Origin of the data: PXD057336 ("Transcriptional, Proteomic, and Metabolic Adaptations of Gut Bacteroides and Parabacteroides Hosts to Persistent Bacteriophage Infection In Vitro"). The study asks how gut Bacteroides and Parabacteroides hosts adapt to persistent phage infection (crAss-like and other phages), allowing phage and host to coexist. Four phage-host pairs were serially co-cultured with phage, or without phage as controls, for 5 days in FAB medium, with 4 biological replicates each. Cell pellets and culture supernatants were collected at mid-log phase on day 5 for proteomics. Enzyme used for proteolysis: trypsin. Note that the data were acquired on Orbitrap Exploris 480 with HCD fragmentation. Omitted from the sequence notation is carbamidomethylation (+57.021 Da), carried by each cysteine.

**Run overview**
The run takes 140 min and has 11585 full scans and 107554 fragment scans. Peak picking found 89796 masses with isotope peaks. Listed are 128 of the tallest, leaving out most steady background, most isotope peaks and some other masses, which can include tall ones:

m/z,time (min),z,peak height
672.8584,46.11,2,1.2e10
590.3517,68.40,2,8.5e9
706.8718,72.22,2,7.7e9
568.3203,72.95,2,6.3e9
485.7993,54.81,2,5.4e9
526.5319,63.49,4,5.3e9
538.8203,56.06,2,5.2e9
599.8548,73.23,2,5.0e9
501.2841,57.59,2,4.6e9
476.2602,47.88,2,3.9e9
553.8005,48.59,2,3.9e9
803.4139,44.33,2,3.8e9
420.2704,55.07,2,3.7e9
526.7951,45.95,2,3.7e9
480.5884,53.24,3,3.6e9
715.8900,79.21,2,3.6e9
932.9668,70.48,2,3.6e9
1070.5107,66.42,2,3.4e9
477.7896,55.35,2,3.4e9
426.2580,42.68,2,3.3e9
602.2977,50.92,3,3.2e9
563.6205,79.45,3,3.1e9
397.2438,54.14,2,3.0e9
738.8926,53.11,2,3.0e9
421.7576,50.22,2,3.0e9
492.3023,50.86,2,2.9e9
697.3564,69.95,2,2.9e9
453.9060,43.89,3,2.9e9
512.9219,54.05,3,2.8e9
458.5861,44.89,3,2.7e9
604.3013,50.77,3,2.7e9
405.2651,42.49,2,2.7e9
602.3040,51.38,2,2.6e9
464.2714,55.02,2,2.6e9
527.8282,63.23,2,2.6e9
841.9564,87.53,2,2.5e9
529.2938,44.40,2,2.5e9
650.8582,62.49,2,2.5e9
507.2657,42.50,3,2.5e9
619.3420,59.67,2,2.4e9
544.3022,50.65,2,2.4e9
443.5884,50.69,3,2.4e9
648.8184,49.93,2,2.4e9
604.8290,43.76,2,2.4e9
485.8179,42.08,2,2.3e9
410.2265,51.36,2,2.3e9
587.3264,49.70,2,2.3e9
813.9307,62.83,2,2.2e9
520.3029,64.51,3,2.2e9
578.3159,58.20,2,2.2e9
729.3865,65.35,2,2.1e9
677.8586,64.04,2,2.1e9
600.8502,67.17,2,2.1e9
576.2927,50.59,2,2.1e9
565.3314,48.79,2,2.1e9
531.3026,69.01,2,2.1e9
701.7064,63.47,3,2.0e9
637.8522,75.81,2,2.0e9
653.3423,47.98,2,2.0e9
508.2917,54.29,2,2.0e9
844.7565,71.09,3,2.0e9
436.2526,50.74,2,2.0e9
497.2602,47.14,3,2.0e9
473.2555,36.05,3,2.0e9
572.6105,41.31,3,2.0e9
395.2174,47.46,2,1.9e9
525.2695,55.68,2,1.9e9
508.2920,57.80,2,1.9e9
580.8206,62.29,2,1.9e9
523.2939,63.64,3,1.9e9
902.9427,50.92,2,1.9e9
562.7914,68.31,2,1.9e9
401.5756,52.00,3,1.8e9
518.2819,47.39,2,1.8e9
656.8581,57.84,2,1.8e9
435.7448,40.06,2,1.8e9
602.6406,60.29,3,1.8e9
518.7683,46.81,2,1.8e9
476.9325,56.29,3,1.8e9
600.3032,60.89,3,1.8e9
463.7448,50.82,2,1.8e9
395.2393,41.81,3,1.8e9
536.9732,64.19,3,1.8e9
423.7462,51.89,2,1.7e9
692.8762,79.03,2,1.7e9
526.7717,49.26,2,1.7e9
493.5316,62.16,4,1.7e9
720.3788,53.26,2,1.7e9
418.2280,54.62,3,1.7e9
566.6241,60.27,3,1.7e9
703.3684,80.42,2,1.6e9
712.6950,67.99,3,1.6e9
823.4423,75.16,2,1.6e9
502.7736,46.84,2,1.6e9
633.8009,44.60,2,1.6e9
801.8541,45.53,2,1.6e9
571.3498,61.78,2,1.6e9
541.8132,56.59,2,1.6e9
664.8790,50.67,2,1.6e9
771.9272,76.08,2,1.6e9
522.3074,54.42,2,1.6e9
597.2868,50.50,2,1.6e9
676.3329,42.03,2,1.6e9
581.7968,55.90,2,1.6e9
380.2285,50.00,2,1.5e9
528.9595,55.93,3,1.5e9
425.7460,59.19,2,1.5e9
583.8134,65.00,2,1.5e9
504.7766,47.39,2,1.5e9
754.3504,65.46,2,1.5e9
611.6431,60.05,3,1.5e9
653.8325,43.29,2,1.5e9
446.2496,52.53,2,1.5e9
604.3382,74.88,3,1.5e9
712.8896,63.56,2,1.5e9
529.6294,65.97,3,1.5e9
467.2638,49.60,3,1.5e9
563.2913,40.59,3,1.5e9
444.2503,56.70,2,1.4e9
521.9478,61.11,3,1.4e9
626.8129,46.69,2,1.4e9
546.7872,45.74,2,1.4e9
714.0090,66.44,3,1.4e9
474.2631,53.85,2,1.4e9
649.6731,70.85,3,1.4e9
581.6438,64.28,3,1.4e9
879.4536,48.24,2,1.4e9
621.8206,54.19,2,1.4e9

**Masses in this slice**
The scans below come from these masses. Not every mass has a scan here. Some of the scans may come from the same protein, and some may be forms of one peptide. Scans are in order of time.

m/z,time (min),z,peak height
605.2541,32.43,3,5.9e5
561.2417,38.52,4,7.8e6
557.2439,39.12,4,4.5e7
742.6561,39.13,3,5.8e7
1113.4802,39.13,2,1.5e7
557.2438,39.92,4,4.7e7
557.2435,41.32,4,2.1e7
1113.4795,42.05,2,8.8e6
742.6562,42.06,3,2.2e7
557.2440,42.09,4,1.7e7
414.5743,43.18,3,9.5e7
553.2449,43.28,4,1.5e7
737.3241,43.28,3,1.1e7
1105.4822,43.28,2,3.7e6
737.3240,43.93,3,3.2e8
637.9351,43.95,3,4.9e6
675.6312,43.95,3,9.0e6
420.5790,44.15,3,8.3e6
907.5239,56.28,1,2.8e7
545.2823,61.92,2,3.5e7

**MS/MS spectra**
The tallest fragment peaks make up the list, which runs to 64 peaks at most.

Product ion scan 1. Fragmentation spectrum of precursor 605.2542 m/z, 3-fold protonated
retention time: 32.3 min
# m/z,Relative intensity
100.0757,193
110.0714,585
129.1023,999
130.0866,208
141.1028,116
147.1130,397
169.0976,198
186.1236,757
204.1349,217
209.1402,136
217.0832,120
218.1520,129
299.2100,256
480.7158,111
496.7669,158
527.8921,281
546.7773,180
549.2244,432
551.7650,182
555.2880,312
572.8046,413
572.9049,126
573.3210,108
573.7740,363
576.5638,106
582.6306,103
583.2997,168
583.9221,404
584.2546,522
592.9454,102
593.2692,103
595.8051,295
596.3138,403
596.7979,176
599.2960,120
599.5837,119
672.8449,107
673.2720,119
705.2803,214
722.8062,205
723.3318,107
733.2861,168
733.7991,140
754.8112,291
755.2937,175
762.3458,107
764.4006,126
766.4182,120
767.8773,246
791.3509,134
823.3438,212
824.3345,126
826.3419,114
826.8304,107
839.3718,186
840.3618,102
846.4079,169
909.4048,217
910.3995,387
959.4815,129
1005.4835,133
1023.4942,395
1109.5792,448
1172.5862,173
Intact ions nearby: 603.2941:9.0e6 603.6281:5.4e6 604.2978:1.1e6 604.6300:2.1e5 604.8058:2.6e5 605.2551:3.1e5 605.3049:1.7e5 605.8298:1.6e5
Assignment: PAHVDSEDHM(ox)ESNMAK, probability 75%; or PAHVDSEDHMESNM(ox)AK, probability 5%; or none of these, probability 20%
Annotated peaks, taking the likeliest candidate:
immonium H: 110.0714
y1-H2O: 129.1023
y1-NH3: 130.0866
a2: 141.1028
y1: 147.1130
b2: 169.0976
y2: 218.1520
y14^3: 549.2244
y15^3: 572.9049
precursor-CH4SO^3: 583.9221
precursor-CH4SO^3+i: 584.2546
precursor-NH3^3: 599.5837
y12-CH4SO^2: 673.2720
y12^2: 705.2803
y13-CH4SO^2: 722.8062
b13^2: 733.2861
y13^2: 754.8112
y7-CH4SO: 762.3458
y14^2: 823.3438
y7: 826.3419

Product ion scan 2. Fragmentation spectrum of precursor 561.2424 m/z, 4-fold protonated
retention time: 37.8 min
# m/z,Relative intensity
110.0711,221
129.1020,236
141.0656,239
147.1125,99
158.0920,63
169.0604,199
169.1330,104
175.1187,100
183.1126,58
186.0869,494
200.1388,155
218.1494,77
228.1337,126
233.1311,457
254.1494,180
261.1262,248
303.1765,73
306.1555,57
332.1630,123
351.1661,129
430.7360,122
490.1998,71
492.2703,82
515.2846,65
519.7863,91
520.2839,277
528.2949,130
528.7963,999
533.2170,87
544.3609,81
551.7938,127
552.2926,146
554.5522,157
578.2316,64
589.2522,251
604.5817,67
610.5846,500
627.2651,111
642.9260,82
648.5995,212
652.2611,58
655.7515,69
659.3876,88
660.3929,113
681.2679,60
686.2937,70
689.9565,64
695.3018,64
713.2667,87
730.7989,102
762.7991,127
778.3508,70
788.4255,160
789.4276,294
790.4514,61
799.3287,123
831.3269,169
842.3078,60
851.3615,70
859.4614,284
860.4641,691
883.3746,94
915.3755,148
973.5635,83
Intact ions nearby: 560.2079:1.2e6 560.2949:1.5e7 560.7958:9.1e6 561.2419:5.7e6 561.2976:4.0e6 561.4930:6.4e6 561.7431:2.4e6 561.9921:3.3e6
Assignment: ANINPAHVDSEDHM(ox)ESNM(ox)AK, probability 70%; or none of these, probability 30%
Annotated peaks:
immonium H: 110.0711
y1-H2O: 129.1020
y1: 147.1125
a2: 158.0920
b2-NH3: 169.0604
b2: 186.0869
y2-H2O: 200.1388
y2: 218.1494
int. PAH: 306.1555
y8^2: 490.1998
y14^3: 554.5522
y15^3: 578.2316
y16^3: 610.5846
y17^3: 648.5995
y11^2: 655.7515
y12-CH4SO^2: 681.2679
y18^3: 686.2937
y6: 695.3018
y12^2: 713.2667
y13-CH4SO^2: 730.7989
y13^2: 762.7991
y14-CH4SO^2: 799.3287
y14^2: 831.3269
y16-CH4SO^2: 883.3746
y16^2: 915.3755

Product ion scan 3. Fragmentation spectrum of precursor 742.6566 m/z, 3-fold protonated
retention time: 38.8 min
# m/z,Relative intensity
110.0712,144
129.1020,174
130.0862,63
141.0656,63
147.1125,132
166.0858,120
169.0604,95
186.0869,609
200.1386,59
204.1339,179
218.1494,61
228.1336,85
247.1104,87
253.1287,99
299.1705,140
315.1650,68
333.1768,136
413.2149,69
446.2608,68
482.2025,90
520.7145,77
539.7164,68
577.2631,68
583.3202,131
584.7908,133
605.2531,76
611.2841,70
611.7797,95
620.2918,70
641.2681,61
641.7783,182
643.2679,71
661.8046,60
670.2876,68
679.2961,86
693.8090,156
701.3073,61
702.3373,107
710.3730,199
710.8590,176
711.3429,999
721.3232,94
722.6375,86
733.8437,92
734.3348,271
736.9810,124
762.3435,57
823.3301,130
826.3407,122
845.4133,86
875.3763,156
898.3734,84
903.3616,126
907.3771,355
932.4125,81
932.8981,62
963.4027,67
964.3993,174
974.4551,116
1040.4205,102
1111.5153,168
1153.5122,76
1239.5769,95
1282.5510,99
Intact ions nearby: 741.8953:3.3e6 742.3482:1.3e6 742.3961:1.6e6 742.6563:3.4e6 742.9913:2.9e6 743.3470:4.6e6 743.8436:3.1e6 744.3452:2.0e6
Assignment: ANINPAHVDSEDHM(ox)ESNMAK, probability 90%; or ANINPAHVDSEDHMESNM(ox)AK, probability 10%
Annotated peaks, taking the likeliest candidate:
immonium H: 110.0712
y1-H2O: 129.1020
y1-NH3: 130.0862
y1: 147.1125
b2-NH3: 169.0604
b2: 186.0869
y2-H2O: 200.1386
y2: 218.1494
b3: 299.1705
b4: 413.2149
y8^2: 482.2025
y9^2: 539.7164
y17^3: 643.2679
precursor-CH4SO^3: 721.3232
precursor-NH3^3: 736.9810
y7-CH4SO: 762.3435
y14^2: 823.3301
y7: 826.3407
y16-CH4SO^2: 875.3763
y16-H2O^2: 898.3734
y16^2: 907.3771
y8: 963.4027
y17^2: 964.3993
b19^2: 1040.4205
Looks chimeric with: VM(ox)QHEFDHLEGK (2+), giving y2 204.1339, b2 247.1104, y3 333.1768, y4 446.2608, y5 583.3202, b5 641.2681, y7 845.4133, b7 903.3616, y8 974.4551, y9 1111.5153, b9 1153.5122, y10 1239.5769, b10 1282.5510

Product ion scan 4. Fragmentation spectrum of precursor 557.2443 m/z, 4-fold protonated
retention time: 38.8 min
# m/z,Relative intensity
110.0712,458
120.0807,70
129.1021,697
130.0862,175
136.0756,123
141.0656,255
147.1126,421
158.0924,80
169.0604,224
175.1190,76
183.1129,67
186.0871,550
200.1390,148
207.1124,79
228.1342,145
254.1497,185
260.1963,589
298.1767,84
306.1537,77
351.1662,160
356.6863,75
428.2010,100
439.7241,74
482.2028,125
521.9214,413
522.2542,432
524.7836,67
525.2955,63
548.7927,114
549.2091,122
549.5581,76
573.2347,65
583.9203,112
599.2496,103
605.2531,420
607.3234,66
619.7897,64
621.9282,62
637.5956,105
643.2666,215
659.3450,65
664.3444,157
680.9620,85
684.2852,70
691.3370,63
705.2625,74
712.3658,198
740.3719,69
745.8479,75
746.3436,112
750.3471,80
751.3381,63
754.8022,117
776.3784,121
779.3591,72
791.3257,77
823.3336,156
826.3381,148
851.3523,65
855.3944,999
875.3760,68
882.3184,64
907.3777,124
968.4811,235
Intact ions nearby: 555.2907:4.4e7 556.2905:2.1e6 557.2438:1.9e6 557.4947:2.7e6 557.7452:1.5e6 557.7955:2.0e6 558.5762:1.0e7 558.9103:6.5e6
The same neutral mass as scan 3, at another charge and at about the same time. The peaks in common include that scan's b2, y1, y7, y8^2, y14^2, y16^2 and y17^3.
Assignment: ANINPAHVDSEDHM(ox)ESNMAK, probability 55%; or ANINPAHVDSEDHMESNM(ox)AK, probability 30%
Annotated peaks, taking the likeliest candidate:
immonium H: 110.0712
y1-H2O: 129.1021
y1-NH3: 130.0862
y1: 147.1126
a2: 158.0924
b2-NH3: 169.0604
b2: 186.0871
y2-H2O: 200.1390
int. PAH: 306.1537
y8^2: 482.2028
y16^3: 605.2531
y17^3: 643.2666
y18^3: 680.9620
y12^2: 705.2625
y13^2: 754.8022
y14^2: 823.3336
y7: 826.3381
y16-CH4SO^2: 875.3760
y16^2: 907.3777

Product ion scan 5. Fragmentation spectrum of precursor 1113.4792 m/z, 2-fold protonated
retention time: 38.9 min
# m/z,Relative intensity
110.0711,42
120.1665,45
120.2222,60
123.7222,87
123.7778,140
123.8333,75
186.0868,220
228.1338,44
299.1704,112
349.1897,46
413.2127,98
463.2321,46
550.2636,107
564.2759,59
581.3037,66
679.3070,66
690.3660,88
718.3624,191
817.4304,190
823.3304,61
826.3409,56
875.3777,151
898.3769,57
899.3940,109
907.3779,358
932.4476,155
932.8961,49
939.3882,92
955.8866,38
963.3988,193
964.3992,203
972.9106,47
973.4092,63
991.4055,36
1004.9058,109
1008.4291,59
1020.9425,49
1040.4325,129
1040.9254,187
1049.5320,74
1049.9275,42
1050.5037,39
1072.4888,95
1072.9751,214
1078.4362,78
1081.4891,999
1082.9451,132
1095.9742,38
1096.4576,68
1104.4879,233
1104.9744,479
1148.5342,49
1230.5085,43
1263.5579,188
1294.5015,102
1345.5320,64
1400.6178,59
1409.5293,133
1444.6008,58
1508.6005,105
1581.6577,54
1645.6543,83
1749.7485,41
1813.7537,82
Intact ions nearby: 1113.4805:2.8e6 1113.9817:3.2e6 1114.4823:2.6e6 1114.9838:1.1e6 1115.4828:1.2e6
Same neutral mass as scan 3, at another charge and at about the same time. The peaks in common include scan 3's b3, b4, b19^2, y7, y8, y14^2, y16^2 and y17^2.
Assignment: ANINPAHVDSEDHM(ox)ESNMAK, probability 99%
Annotated peaks:
immonium H: 110.0711
b2: 186.0868
int. NI: 228.1338
b3: 299.1704
y3: 349.1897
b4: 413.2127
y4: 463.2321
y5: 550.2636
b6-NH3: 564.2759
b6: 581.3037
y6: 679.3070
a7: 690.3660
b7: 718.3624
b8: 817.4304
y14^2: 823.3304
y7: 826.3409
y16-CH4SO^2: 875.3777
y16-H2O^2: 898.3769
y16^2: 907.3779
b9: 932.4476
b17^2: 939.3882
y17-NH3^2: 955.8866
y8: 963.3988
y17^2: 964.3992
b18^2: 1004.9058
y18^2: 1020.9425
b19^2: 1040.4325
b19^2+i: 1040.9254
y9: 1078.4362
precursor-NH3^2: 1104.9744
b11: 1148.5342
y11-CH4SO: 1230.5085
b12: 1263.5579
y11: 1294.5015
y12-CH4SO: 1345.5320
b13: 1400.6178
y12: 1409.5293
y13-CH4SO: 1444.6008
y13: 1508.6005
y14-CH4SO: 1581.6577
y14: 1645.6543
y16-CH4SO: 1749.7485
y16: 1813.7537

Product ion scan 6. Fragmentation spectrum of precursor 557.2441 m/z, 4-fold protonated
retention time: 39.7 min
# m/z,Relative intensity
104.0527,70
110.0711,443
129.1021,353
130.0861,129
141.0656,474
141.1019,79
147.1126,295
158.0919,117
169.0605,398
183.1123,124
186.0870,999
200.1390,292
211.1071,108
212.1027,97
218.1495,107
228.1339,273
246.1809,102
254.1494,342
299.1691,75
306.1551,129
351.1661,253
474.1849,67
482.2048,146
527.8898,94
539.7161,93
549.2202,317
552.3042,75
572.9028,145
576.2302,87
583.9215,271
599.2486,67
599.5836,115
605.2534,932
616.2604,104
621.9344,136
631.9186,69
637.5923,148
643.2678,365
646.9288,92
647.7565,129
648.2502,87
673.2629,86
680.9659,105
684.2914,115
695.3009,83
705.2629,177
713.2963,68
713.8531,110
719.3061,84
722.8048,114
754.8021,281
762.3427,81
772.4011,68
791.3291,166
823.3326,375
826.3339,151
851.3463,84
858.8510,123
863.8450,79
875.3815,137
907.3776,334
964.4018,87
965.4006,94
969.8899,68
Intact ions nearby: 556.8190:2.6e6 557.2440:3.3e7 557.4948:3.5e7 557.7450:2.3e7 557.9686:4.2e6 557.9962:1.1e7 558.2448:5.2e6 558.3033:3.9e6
The same neutral mass as scan 3, at another charge. A modification may sit on another residue here, which would move the fragments between the two sites. Shared peaks include that scan's y2, y7, y8^2, y9^2, y14^2, y16^2, y17^2 and y17^3.
Assignment: ANINPAHVDSEDHMESNM(ox)AK, probability 90%; or ANINPAHVDSEDHM(ox)ESNMAK, probability 10%
Annotated peaks, taking the likeliest candidate:
immonium M: 104.0527
immonium H: 110.0711
y1-H2O: 129.1021
y1-NH3: 130.0861
y1: 147.1126
a2: 158.0919
b2-NH3: 169.0605
b2: 186.0870
y2-H2O: 200.1390
int. NP: 212.1027
y2: 218.1495
int. NI: 228.1339
b3: 299.1691
int. PAH: 306.1551
y8^2: 482.2048
y9^2: 539.7161
y14^3: 549.2202
y15^3: 572.9028
y16^3: 605.2534
y17^3: 643.2678
y11^2: 647.7565
y18^3: 680.9659
y6: 695.3009
y12^2: 705.2629
y13-CH4SO^2: 722.8048
y13^2: 754.8021
y7-CH4SO: 762.3427
y14-CH4SO^2: 791.3291
y14^2: 823.3326
y7: 826.3339
y15^2: 858.8510
y16-CH4SO^2: 875.3815
y16^2: 907.3776
y17^2: 964.4018

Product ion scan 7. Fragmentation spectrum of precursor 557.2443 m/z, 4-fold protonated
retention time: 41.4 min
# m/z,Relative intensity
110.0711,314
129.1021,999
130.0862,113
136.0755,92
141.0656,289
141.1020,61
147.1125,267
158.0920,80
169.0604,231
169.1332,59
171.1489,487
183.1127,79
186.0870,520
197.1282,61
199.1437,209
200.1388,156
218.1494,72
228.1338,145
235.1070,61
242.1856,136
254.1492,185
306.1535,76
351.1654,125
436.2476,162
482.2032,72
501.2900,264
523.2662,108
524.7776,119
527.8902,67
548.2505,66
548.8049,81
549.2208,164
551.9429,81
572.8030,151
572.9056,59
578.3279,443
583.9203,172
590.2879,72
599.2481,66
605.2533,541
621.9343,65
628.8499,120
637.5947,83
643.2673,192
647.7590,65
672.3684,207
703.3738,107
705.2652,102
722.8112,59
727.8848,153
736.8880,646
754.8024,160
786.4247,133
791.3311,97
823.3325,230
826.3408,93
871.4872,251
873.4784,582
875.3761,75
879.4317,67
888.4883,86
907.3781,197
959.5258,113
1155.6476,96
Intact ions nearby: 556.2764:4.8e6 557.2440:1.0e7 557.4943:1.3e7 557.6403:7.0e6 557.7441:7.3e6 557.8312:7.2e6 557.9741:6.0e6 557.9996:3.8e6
The same neutral mass as scan 3, at another charge, but 3 min later. A modification may sit on another residue here, which would move the fragments between the two sites. Shared peaks include that scan's b2, y1, y2, y7, y8^2, y14^2, y16^2 and y17^3.
Assignment: ANINPAHVDSEDHMESNM(ox)AK, probability 55%; or ANINPAHVDSEDHM(ox)ESNMAK, probability 40%
Annotated peaks, taking the likeliest candidate:
immonium H: 110.0711
y1-H2O: 129.1021
y1-NH3: 130.0862
y1: 147.1125
a2: 158.0920
b2-NH3: 169.0604
b2: 186.0870
y2-H2O: 200.1388
y2: 218.1494
int. PAH: 306.1535
y8^2: 482.2032
y5-H2O: 548.2505
y14^3: 549.2208
y15^3: 572.9056
y16^3: 605.2533
y17^3: 643.2673
y11^2: 647.7590
y12^2: 705.2652
y13^2: 754.8024
y14-CH4SO^2: 791.3311
y14^2: 823.3325
y7: 826.3408
y16-CH4SO^2: 875.3761
y16^2: 907.3781

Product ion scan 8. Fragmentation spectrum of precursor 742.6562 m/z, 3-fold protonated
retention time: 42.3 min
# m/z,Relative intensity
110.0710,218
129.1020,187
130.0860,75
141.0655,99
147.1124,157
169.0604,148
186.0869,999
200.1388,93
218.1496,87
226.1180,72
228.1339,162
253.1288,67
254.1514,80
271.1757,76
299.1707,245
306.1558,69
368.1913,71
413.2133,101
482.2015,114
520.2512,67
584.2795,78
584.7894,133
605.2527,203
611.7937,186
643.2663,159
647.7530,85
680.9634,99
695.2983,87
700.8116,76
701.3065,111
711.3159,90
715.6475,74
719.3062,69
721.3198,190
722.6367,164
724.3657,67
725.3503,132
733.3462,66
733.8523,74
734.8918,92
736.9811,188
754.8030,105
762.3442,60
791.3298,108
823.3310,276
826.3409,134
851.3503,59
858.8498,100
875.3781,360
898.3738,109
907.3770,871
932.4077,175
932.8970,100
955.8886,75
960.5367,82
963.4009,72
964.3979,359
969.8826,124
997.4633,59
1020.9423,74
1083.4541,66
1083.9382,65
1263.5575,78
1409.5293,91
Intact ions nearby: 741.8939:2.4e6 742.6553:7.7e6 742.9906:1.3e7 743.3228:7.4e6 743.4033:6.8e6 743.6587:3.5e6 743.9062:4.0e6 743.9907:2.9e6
The same neutral mass as scan 6, at another charge, but 3 min later. The peaks in common include scan 6's y11^2, y13^2, y14^2, y15^2, y16^2, y17^2, y17^3 and y18^3.
Assignment: ANINPAHVDSEDHMESNM(ox)AK, probability 85%; or ANINPAHVDSEDHM(ox)ESNMAK, probability 10%
Annotated peaks, taking the likeliest candidate:
immonium H: 110.0710
y1-H2O: 129.1020
y1-NH3: 130.0860
y1: 147.1124
b2-NH3: 169.0604
b2: 186.0869
y2-H2O: 200.1388
y2: 218.1496
int. NI: 228.1339
a3: 271.1757
b3: 299.1707
int. PAH: 306.1558
b4: 413.2133
y8^2: 482.2015
int. PAHVD: 520.2512
y17^3: 643.2663
y11^2: 647.7530
y18^3: 680.9634
y6: 695.2983
b13^2: 700.8116
precursor-CH4SO^3: 721.3198
precursor-NH3^3: 736.9811
y13^2: 754.8030
y7-CH4SO: 762.3442
y14-CH4SO^2: 791.3298
y14^2: 823.3310
y7: 826.3409
y15^2: 858.8498
y16-CH4SO^2: 875.3781
y16-H2O^2: 898.3738
y16^2: 907.3770
y17-NH3^2: 955.8886
y8: 963.4009
y17^2: 964.3979
y18^2: 1020.9423
b12: 1263.5575
y12: 1409.5293

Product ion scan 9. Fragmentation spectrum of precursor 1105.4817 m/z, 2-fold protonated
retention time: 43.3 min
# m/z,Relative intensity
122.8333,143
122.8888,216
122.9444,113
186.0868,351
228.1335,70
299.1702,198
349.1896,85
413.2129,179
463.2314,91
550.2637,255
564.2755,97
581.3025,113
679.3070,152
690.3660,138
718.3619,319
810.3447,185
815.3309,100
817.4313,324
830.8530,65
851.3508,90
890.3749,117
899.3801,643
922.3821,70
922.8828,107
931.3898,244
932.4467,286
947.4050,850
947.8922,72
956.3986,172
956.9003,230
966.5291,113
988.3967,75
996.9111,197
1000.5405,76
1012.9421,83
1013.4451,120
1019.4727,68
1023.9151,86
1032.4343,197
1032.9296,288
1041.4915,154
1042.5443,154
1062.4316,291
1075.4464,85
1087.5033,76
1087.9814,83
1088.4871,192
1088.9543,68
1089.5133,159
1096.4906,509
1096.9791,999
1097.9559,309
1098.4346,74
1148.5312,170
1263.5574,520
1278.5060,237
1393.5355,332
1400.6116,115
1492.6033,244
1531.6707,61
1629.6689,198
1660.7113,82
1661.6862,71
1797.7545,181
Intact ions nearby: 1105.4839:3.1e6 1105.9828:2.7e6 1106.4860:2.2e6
Relative to scan 5, this peptide measures about 15.99 Da lighter. Shared peaks include that scan's b8, b11, b12, b13, y3, y4, y5 and y6. Shifted by that mass, divided by the ion's charge: that scan's b17^2 to 931.3898, b18^2 to 996.9111, b19^2 to 1032.4343, y7 to 810.3447, y8 to 947.4050.
Assignment: ANINPAHVDSEDHMESNMAK, probability 99%
Annotated peaks:
b2: 186.0868
int. NI: 228.1335
b3: 299.1702
y3: 349.1896
b4: 413.2129
y4: 463.2314
y5: 550.2637
b6-NH3: 564.2755
b6: 581.3025
y6: 679.3070
a7: 690.3660
b7: 718.3619
y7: 810.3447
y14^2: 815.3309
b8: 817.4313
b15^2: 830.8530
y16-H2O^2: 890.3749
y16^2: 899.3801
b17-H2O^2: 922.3821
b17-NH3^2: 922.8828
b17^2: 931.3898
y8: 947.4050
y17-NH3^2: 947.8922
y17^2: 956.3986
y17^2+i: 956.9003
b18-NH3^2: 988.3967
b18^2: 996.9111
y18^2: 1012.9421
y18^2+i: 1013.4451
b19-NH3^2: 1023.9151
b19^2: 1032.4343
b19^2+i: 1032.9296
y9: 1062.4316
b11: 1148.5312
b12: 1263.5574
y11: 1278.5060
y12: 1393.5355
b13: 1400.6116
y13: 1492.6033
y14: 1629.6689
b15: 1660.7113
y16: 1797.7545

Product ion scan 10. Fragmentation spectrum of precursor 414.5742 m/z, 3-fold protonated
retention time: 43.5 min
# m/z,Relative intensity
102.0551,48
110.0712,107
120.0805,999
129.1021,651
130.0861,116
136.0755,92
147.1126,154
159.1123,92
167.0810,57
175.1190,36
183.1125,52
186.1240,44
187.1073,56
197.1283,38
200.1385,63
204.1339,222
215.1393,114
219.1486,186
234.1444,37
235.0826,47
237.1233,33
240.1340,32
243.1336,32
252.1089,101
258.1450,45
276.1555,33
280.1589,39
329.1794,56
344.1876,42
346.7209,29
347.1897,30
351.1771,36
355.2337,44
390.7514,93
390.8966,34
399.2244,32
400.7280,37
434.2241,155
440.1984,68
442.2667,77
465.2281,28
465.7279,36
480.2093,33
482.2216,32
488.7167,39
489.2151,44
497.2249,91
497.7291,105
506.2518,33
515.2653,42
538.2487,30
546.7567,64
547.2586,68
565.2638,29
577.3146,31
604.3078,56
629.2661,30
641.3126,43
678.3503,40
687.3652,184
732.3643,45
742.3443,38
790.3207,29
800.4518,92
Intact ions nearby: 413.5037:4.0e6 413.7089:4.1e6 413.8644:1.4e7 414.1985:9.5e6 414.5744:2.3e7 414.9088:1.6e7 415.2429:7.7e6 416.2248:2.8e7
Assignment: unidentified

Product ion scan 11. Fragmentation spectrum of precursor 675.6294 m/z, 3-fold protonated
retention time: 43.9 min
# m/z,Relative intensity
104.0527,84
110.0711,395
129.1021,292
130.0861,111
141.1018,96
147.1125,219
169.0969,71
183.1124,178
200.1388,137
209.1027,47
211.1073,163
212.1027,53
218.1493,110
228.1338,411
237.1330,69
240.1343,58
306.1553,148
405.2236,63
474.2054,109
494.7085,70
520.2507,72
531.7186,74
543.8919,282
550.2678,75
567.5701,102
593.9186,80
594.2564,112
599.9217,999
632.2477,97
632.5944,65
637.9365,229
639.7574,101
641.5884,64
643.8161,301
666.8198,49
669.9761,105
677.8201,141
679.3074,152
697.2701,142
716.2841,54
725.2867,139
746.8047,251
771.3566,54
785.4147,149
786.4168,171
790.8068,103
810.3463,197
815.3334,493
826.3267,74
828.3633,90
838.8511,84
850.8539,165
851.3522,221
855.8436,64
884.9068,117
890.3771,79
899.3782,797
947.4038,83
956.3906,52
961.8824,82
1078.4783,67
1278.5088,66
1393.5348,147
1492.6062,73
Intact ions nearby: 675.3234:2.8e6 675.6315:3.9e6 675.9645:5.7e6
Relative to scan 9, the neutral mass is about 185.08 Da lighter. Recurring here: that scan's y7, y8, y11, y12, y13, y14^2, y16^2 and y17^2. Moved by the same mass, divided by the ion's charge: that scan's b4 to 228.1338 (b2 here), b12 to 1078.4783 (b10 here), b17^2 to 838.8511 (b15^2 here).
Assignment: INPAHVDSEDHMESNMAK, probability 99%
Annotated peaks:
immonium M: 104.0527
immonium H: 110.0711
y1-H2O: 129.1021
y1-NH3: 130.0861
int. PA-CO: 141.1018
y1: 147.1125
int. PA: 169.0969
a2: 200.1388
int. AH: 209.1027
b2-NH3: 211.1073
int. NP: 212.1027
y2: 218.1493
b2: 228.1338
int. HV: 237.1330
int. PAH: 306.1553
int. PAHV: 405.2236
y8^2: 474.2054
int. PAHVD: 520.2507
y9^2: 531.7186
y5: 550.2678
y15^3: 567.5701
y16^3: 599.9217
y17^3: 637.9365
y11^2: 639.7574
y6: 679.3074
y12^2: 697.2701
y13^2: 746.8047
y7: 810.3463
y14^2: 815.3334
b15^2: 838.8511
y15^2: 850.8539
y15^2+i: 851.3522
y16-H2O^2: 890.3771
y16^2: 899.3782
y8: 947.4038
y17^2: 956.3906
b10: 1078.4783
y11: 1278.5088
y12: 1393.5348
y13: 1492.6062

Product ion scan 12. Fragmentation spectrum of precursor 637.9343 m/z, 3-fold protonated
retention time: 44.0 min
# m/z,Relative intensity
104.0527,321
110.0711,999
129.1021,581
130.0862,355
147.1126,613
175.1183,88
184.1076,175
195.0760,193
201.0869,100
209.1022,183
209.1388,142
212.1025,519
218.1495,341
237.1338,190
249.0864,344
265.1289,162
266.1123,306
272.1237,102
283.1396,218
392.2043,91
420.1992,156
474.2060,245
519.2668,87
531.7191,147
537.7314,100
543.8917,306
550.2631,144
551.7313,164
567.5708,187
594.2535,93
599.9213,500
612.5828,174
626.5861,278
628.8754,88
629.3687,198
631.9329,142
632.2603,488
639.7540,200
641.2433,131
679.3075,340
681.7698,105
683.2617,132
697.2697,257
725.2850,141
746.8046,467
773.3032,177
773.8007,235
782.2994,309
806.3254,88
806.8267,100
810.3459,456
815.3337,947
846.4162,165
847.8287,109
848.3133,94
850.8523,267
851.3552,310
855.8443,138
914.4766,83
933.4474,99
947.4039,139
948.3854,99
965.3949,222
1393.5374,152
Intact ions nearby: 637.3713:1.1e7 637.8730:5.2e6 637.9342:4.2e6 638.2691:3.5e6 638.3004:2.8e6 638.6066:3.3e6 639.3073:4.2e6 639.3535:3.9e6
Compared with scan 11, the neutral mass is about 113.09 Da lighter. The two peak together, so the shorter may have broken off the longer in the ion source. Recurring here: scan 11's y11^2, y12, y12^2, y13^2, y14^2, y15^2, y15^3 and y16^3. Moved by the same mass: scan 11's b10 to 965.3949 (b9 here).
Assignment: NPAHVDSEDHMESNMAK, probability 99%
Annotated peaks:
immonium M: 104.0527
immonium H: 110.0711
y1-H2O: 129.1021
y1-NH3: 130.0862
y1: 147.1126
a2: 184.1076
b2-NH3: 195.0760
int. AH: 209.1022
int. HV-CO: 209.1388
b2: 212.1025
y2: 218.1495
int. HV: 237.1338
b3-H2O: 265.1289
b3-NH3: 266.1123
b3: 283.1396
a4: 392.2043
b4: 420.1992
y8^2: 474.2060
b5: 519.2668
y9^2: 531.7191
y14^3: 543.8917
y5: 550.2631
b10^2: 551.7313
y15^3: 567.5708
y16^3: 599.9213
precursor-H2O^3: 631.9329
precursor-NH3^3: 632.2603
y11^2: 639.7540
y6: 679.3075
b12^2: 681.7698
y12^2: 697.2697
b13^2: 725.2850
y13^2: 746.8046
b14-H2O^2: 773.3032
b14-NH3^2: 773.8007
y14-H2O^2: 806.3254
y14-NH3^2: 806.8267
y7: 810.3459
y14^2: 815.3337
b15^2: 847.8287
y15^2: 850.8523
y15^2+i: 851.3552
y8: 947.4039
b9: 965.3949
y12: 1393.5374

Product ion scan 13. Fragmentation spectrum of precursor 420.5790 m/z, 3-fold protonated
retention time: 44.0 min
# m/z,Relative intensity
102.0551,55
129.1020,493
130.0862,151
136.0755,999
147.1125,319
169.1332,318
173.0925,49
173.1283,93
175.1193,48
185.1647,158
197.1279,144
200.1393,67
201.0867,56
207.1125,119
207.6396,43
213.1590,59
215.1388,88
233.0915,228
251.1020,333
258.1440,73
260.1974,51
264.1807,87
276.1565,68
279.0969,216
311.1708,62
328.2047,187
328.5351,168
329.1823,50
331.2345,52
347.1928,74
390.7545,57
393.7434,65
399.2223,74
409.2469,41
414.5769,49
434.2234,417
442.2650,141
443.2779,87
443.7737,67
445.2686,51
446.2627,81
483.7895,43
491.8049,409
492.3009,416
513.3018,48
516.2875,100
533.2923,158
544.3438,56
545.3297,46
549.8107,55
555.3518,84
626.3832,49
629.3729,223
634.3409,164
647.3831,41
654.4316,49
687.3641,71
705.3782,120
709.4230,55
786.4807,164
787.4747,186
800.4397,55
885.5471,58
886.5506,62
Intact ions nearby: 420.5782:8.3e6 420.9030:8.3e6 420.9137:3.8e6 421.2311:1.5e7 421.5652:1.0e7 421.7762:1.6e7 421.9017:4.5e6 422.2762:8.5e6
Assignment: AKEIIATVSAEK, probability 99%
Annotated peaks:
immonium E: 102.0551
y1-H2O: 129.1020
y1-NH3: 130.0862
y1: 147.1125
b2: 200.1393
y2-H2O: 258.1440
y2: 276.1565
b3-H2O: 311.1708
b3: 329.1823
y3: 347.1928
precursor-H2O^3: 414.5769
y4: 434.2234
b4: 442.2650
b10-H2O^2: 483.7895
y5: 533.2923
b5: 555.3518
b6: 626.3832
y6: 634.3409
y7-H2O: 687.3641
y7: 705.3782
b7-H2O: 709.4230
Looks chimeric with: YDPVNKVNAIK (3+), giving y2 260.1974, b2 279.0969, y3 331.2345, y5 544.3438, y7 786.4807, y8 885.5471

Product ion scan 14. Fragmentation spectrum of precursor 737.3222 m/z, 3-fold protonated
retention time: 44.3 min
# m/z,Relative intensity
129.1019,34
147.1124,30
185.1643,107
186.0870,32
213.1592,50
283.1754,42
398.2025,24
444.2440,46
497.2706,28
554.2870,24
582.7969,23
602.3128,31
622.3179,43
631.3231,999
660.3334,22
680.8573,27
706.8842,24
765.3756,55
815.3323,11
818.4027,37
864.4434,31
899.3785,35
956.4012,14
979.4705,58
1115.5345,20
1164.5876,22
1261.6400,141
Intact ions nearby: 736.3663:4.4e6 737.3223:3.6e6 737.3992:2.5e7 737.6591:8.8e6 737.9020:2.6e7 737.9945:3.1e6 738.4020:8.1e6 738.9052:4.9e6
Assignment: ANINPAHVDSEDHMESNMAK, probability 45%; or ANINPAHVDSEEHMDSNMAK, probability 40%
Annotated peaks, taking the likeliest candidate:
y1-H2O: 129.1019
y1: 147.1124
b2: 186.0870
y14^2: 815.3323
y16^2: 899.3785
y17^2: 956.4012
Looks chimeric with: LVPGKDVYGTPAEK (2+), giving b2 213.1592, y4 444.2440, y6 602.3128, y7 765.3756, y8 864.4434, y9 979.4705, y11 1164.5876, y12 1261.6400

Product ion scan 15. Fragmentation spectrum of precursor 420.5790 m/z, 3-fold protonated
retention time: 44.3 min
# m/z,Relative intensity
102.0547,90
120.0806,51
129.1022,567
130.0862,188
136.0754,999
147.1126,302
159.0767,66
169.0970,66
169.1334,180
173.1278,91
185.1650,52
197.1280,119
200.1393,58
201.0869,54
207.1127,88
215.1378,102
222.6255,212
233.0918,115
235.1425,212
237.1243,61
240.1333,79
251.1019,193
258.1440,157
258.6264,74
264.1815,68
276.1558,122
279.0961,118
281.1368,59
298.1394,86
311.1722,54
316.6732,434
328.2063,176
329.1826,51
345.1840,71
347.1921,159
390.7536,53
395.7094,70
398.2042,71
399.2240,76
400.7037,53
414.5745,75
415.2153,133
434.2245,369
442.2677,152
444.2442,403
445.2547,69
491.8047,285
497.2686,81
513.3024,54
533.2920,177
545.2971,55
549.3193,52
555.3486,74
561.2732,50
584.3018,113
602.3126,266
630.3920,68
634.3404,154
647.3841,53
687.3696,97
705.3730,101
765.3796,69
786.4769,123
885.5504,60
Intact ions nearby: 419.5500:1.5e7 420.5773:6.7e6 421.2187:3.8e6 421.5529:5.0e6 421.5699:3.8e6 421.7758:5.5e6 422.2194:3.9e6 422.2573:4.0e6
Same precursor as scan 13 and at about the same time. Shared peaks include scan 13's b5, y1, y2, y3, y4, y5, y6 and y7.
Assignment: AKEIIATVSAEK, probability 99%
Annotated peaks:
immonium E: 102.0547
y1-H2O: 129.1022
y1-NH3: 130.0862
y1: 147.1126
b2: 200.1393
y2-H2O: 258.1440
y2: 276.1558
b3-H2O: 311.1722
b3: 329.1826
y3: 347.1921
precursor-H2O^3: 414.5745
y4: 434.2245
b4: 442.2677
y5: 533.2920
b5: 555.3486
y6: 634.3404
y7-H2O: 687.3696
y7: 705.3730

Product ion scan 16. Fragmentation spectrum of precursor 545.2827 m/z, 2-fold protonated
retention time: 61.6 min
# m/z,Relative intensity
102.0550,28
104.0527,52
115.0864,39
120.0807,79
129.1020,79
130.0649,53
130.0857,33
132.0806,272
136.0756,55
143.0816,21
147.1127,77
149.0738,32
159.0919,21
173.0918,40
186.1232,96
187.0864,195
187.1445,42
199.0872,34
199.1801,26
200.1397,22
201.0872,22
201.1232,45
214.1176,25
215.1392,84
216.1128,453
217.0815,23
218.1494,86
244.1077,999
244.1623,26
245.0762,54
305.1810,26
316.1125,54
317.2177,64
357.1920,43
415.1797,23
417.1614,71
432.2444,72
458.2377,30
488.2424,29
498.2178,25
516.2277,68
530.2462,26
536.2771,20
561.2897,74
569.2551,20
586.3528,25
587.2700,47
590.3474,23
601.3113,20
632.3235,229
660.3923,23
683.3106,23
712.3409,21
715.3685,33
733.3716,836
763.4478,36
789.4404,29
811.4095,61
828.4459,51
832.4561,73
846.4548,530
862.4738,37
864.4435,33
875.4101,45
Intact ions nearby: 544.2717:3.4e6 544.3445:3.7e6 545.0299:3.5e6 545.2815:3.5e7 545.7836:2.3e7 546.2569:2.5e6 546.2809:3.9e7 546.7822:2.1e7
Assignment: GWITAEDVAK, probability 99%
Annotated peaks:
immonium E: 102.0550
y1-H2O: 129.1020
y1-NH3: 130.0857
y1: 147.1127
immonium W: 159.0919
int. TA: 173.0918
int. IT-CO: 187.1445
y2-H2O: 200.1397
int. AE: 201.0872
y2-NH3: 201.1232
int. IT: 215.1392
a2: 216.1128
int. ED-CO: 217.0815
y2: 218.1494
b2: 244.1077
int. ED: 245.0762
int. AED: 316.1125
y3: 317.2177
b3: 357.1920
int. AEDV: 415.1797
int. TAED: 417.1614
y4: 432.2444
b4: 458.2377
precursor-H2O^2: 536.2771
y5: 561.2897
y6: 632.3235
y7: 733.3716
y8-H2O: 828.4459
y8: 846.4548

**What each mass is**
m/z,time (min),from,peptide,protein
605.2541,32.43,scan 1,PAHVDSEDHM(ox)ESNMAK (uncertain),"tsf, if the peptide is right"
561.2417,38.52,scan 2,ANINPAHVDSEDHM(ox)ESNM(ox)AK (uncertain),"tsf, if the peptide is right"
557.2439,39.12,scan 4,ANINPAHVDSEDHM(ox)ESNMAK (site uncertain),tsf
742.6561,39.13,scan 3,ANINPAHVDSEDHM(ox)ESNMAK (site uncertain),tsf
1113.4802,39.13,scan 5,ANINPAHVDSEDHM(ox)ESNMAK,tsf
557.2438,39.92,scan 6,ANINPAHVDSEDHMESNM(ox)AK (site uncertain),tsf
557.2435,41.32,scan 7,ANINPAHVDSEDHMESNM(ox)AK (site uncertain),tsf
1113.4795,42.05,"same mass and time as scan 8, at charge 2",ANINPAHVDSEDHMESNM(ox)AK (site uncertain),tsf
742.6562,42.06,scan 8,ANINPAHVDSEDHMESNM(ox)AK (site uncertain),tsf
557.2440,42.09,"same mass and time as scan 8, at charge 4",ANINPAHVDSEDHMESNM(ox)AK (site uncertain),tsf
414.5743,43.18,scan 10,unknown,-
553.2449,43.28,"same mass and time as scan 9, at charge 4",ANINPAHVDSEDHMESNMAK,tsf
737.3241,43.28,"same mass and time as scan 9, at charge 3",ANINPAHVDSEDHMESNMAK,tsf
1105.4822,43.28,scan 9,ANINPAHVDSEDHMESNMAK,tsf
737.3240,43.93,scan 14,ANINPAHVDSEDHMESNMAK (only a guess),"tsf, if the peptide is right"
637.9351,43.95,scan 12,NPAHVDSEDHMESNMAK,tsf
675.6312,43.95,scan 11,INPAHVDSEDHMESNMAK,tsf
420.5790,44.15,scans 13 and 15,AKEIIATVSAEK,tsf
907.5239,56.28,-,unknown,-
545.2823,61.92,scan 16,GWITAEDVAK,tsf

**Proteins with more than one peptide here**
- Scans 3, 4, 5, 6, 7, 8, 9, 11, 12, 13, 15 and 16: 5 peptides of Elongation factor Ts (tsf, A0A3E4I2N3, Bacteroides intestinalis). These scans cover residues 226-267 of its 330 residues. Scans 1, 2 and 14 may belong here too.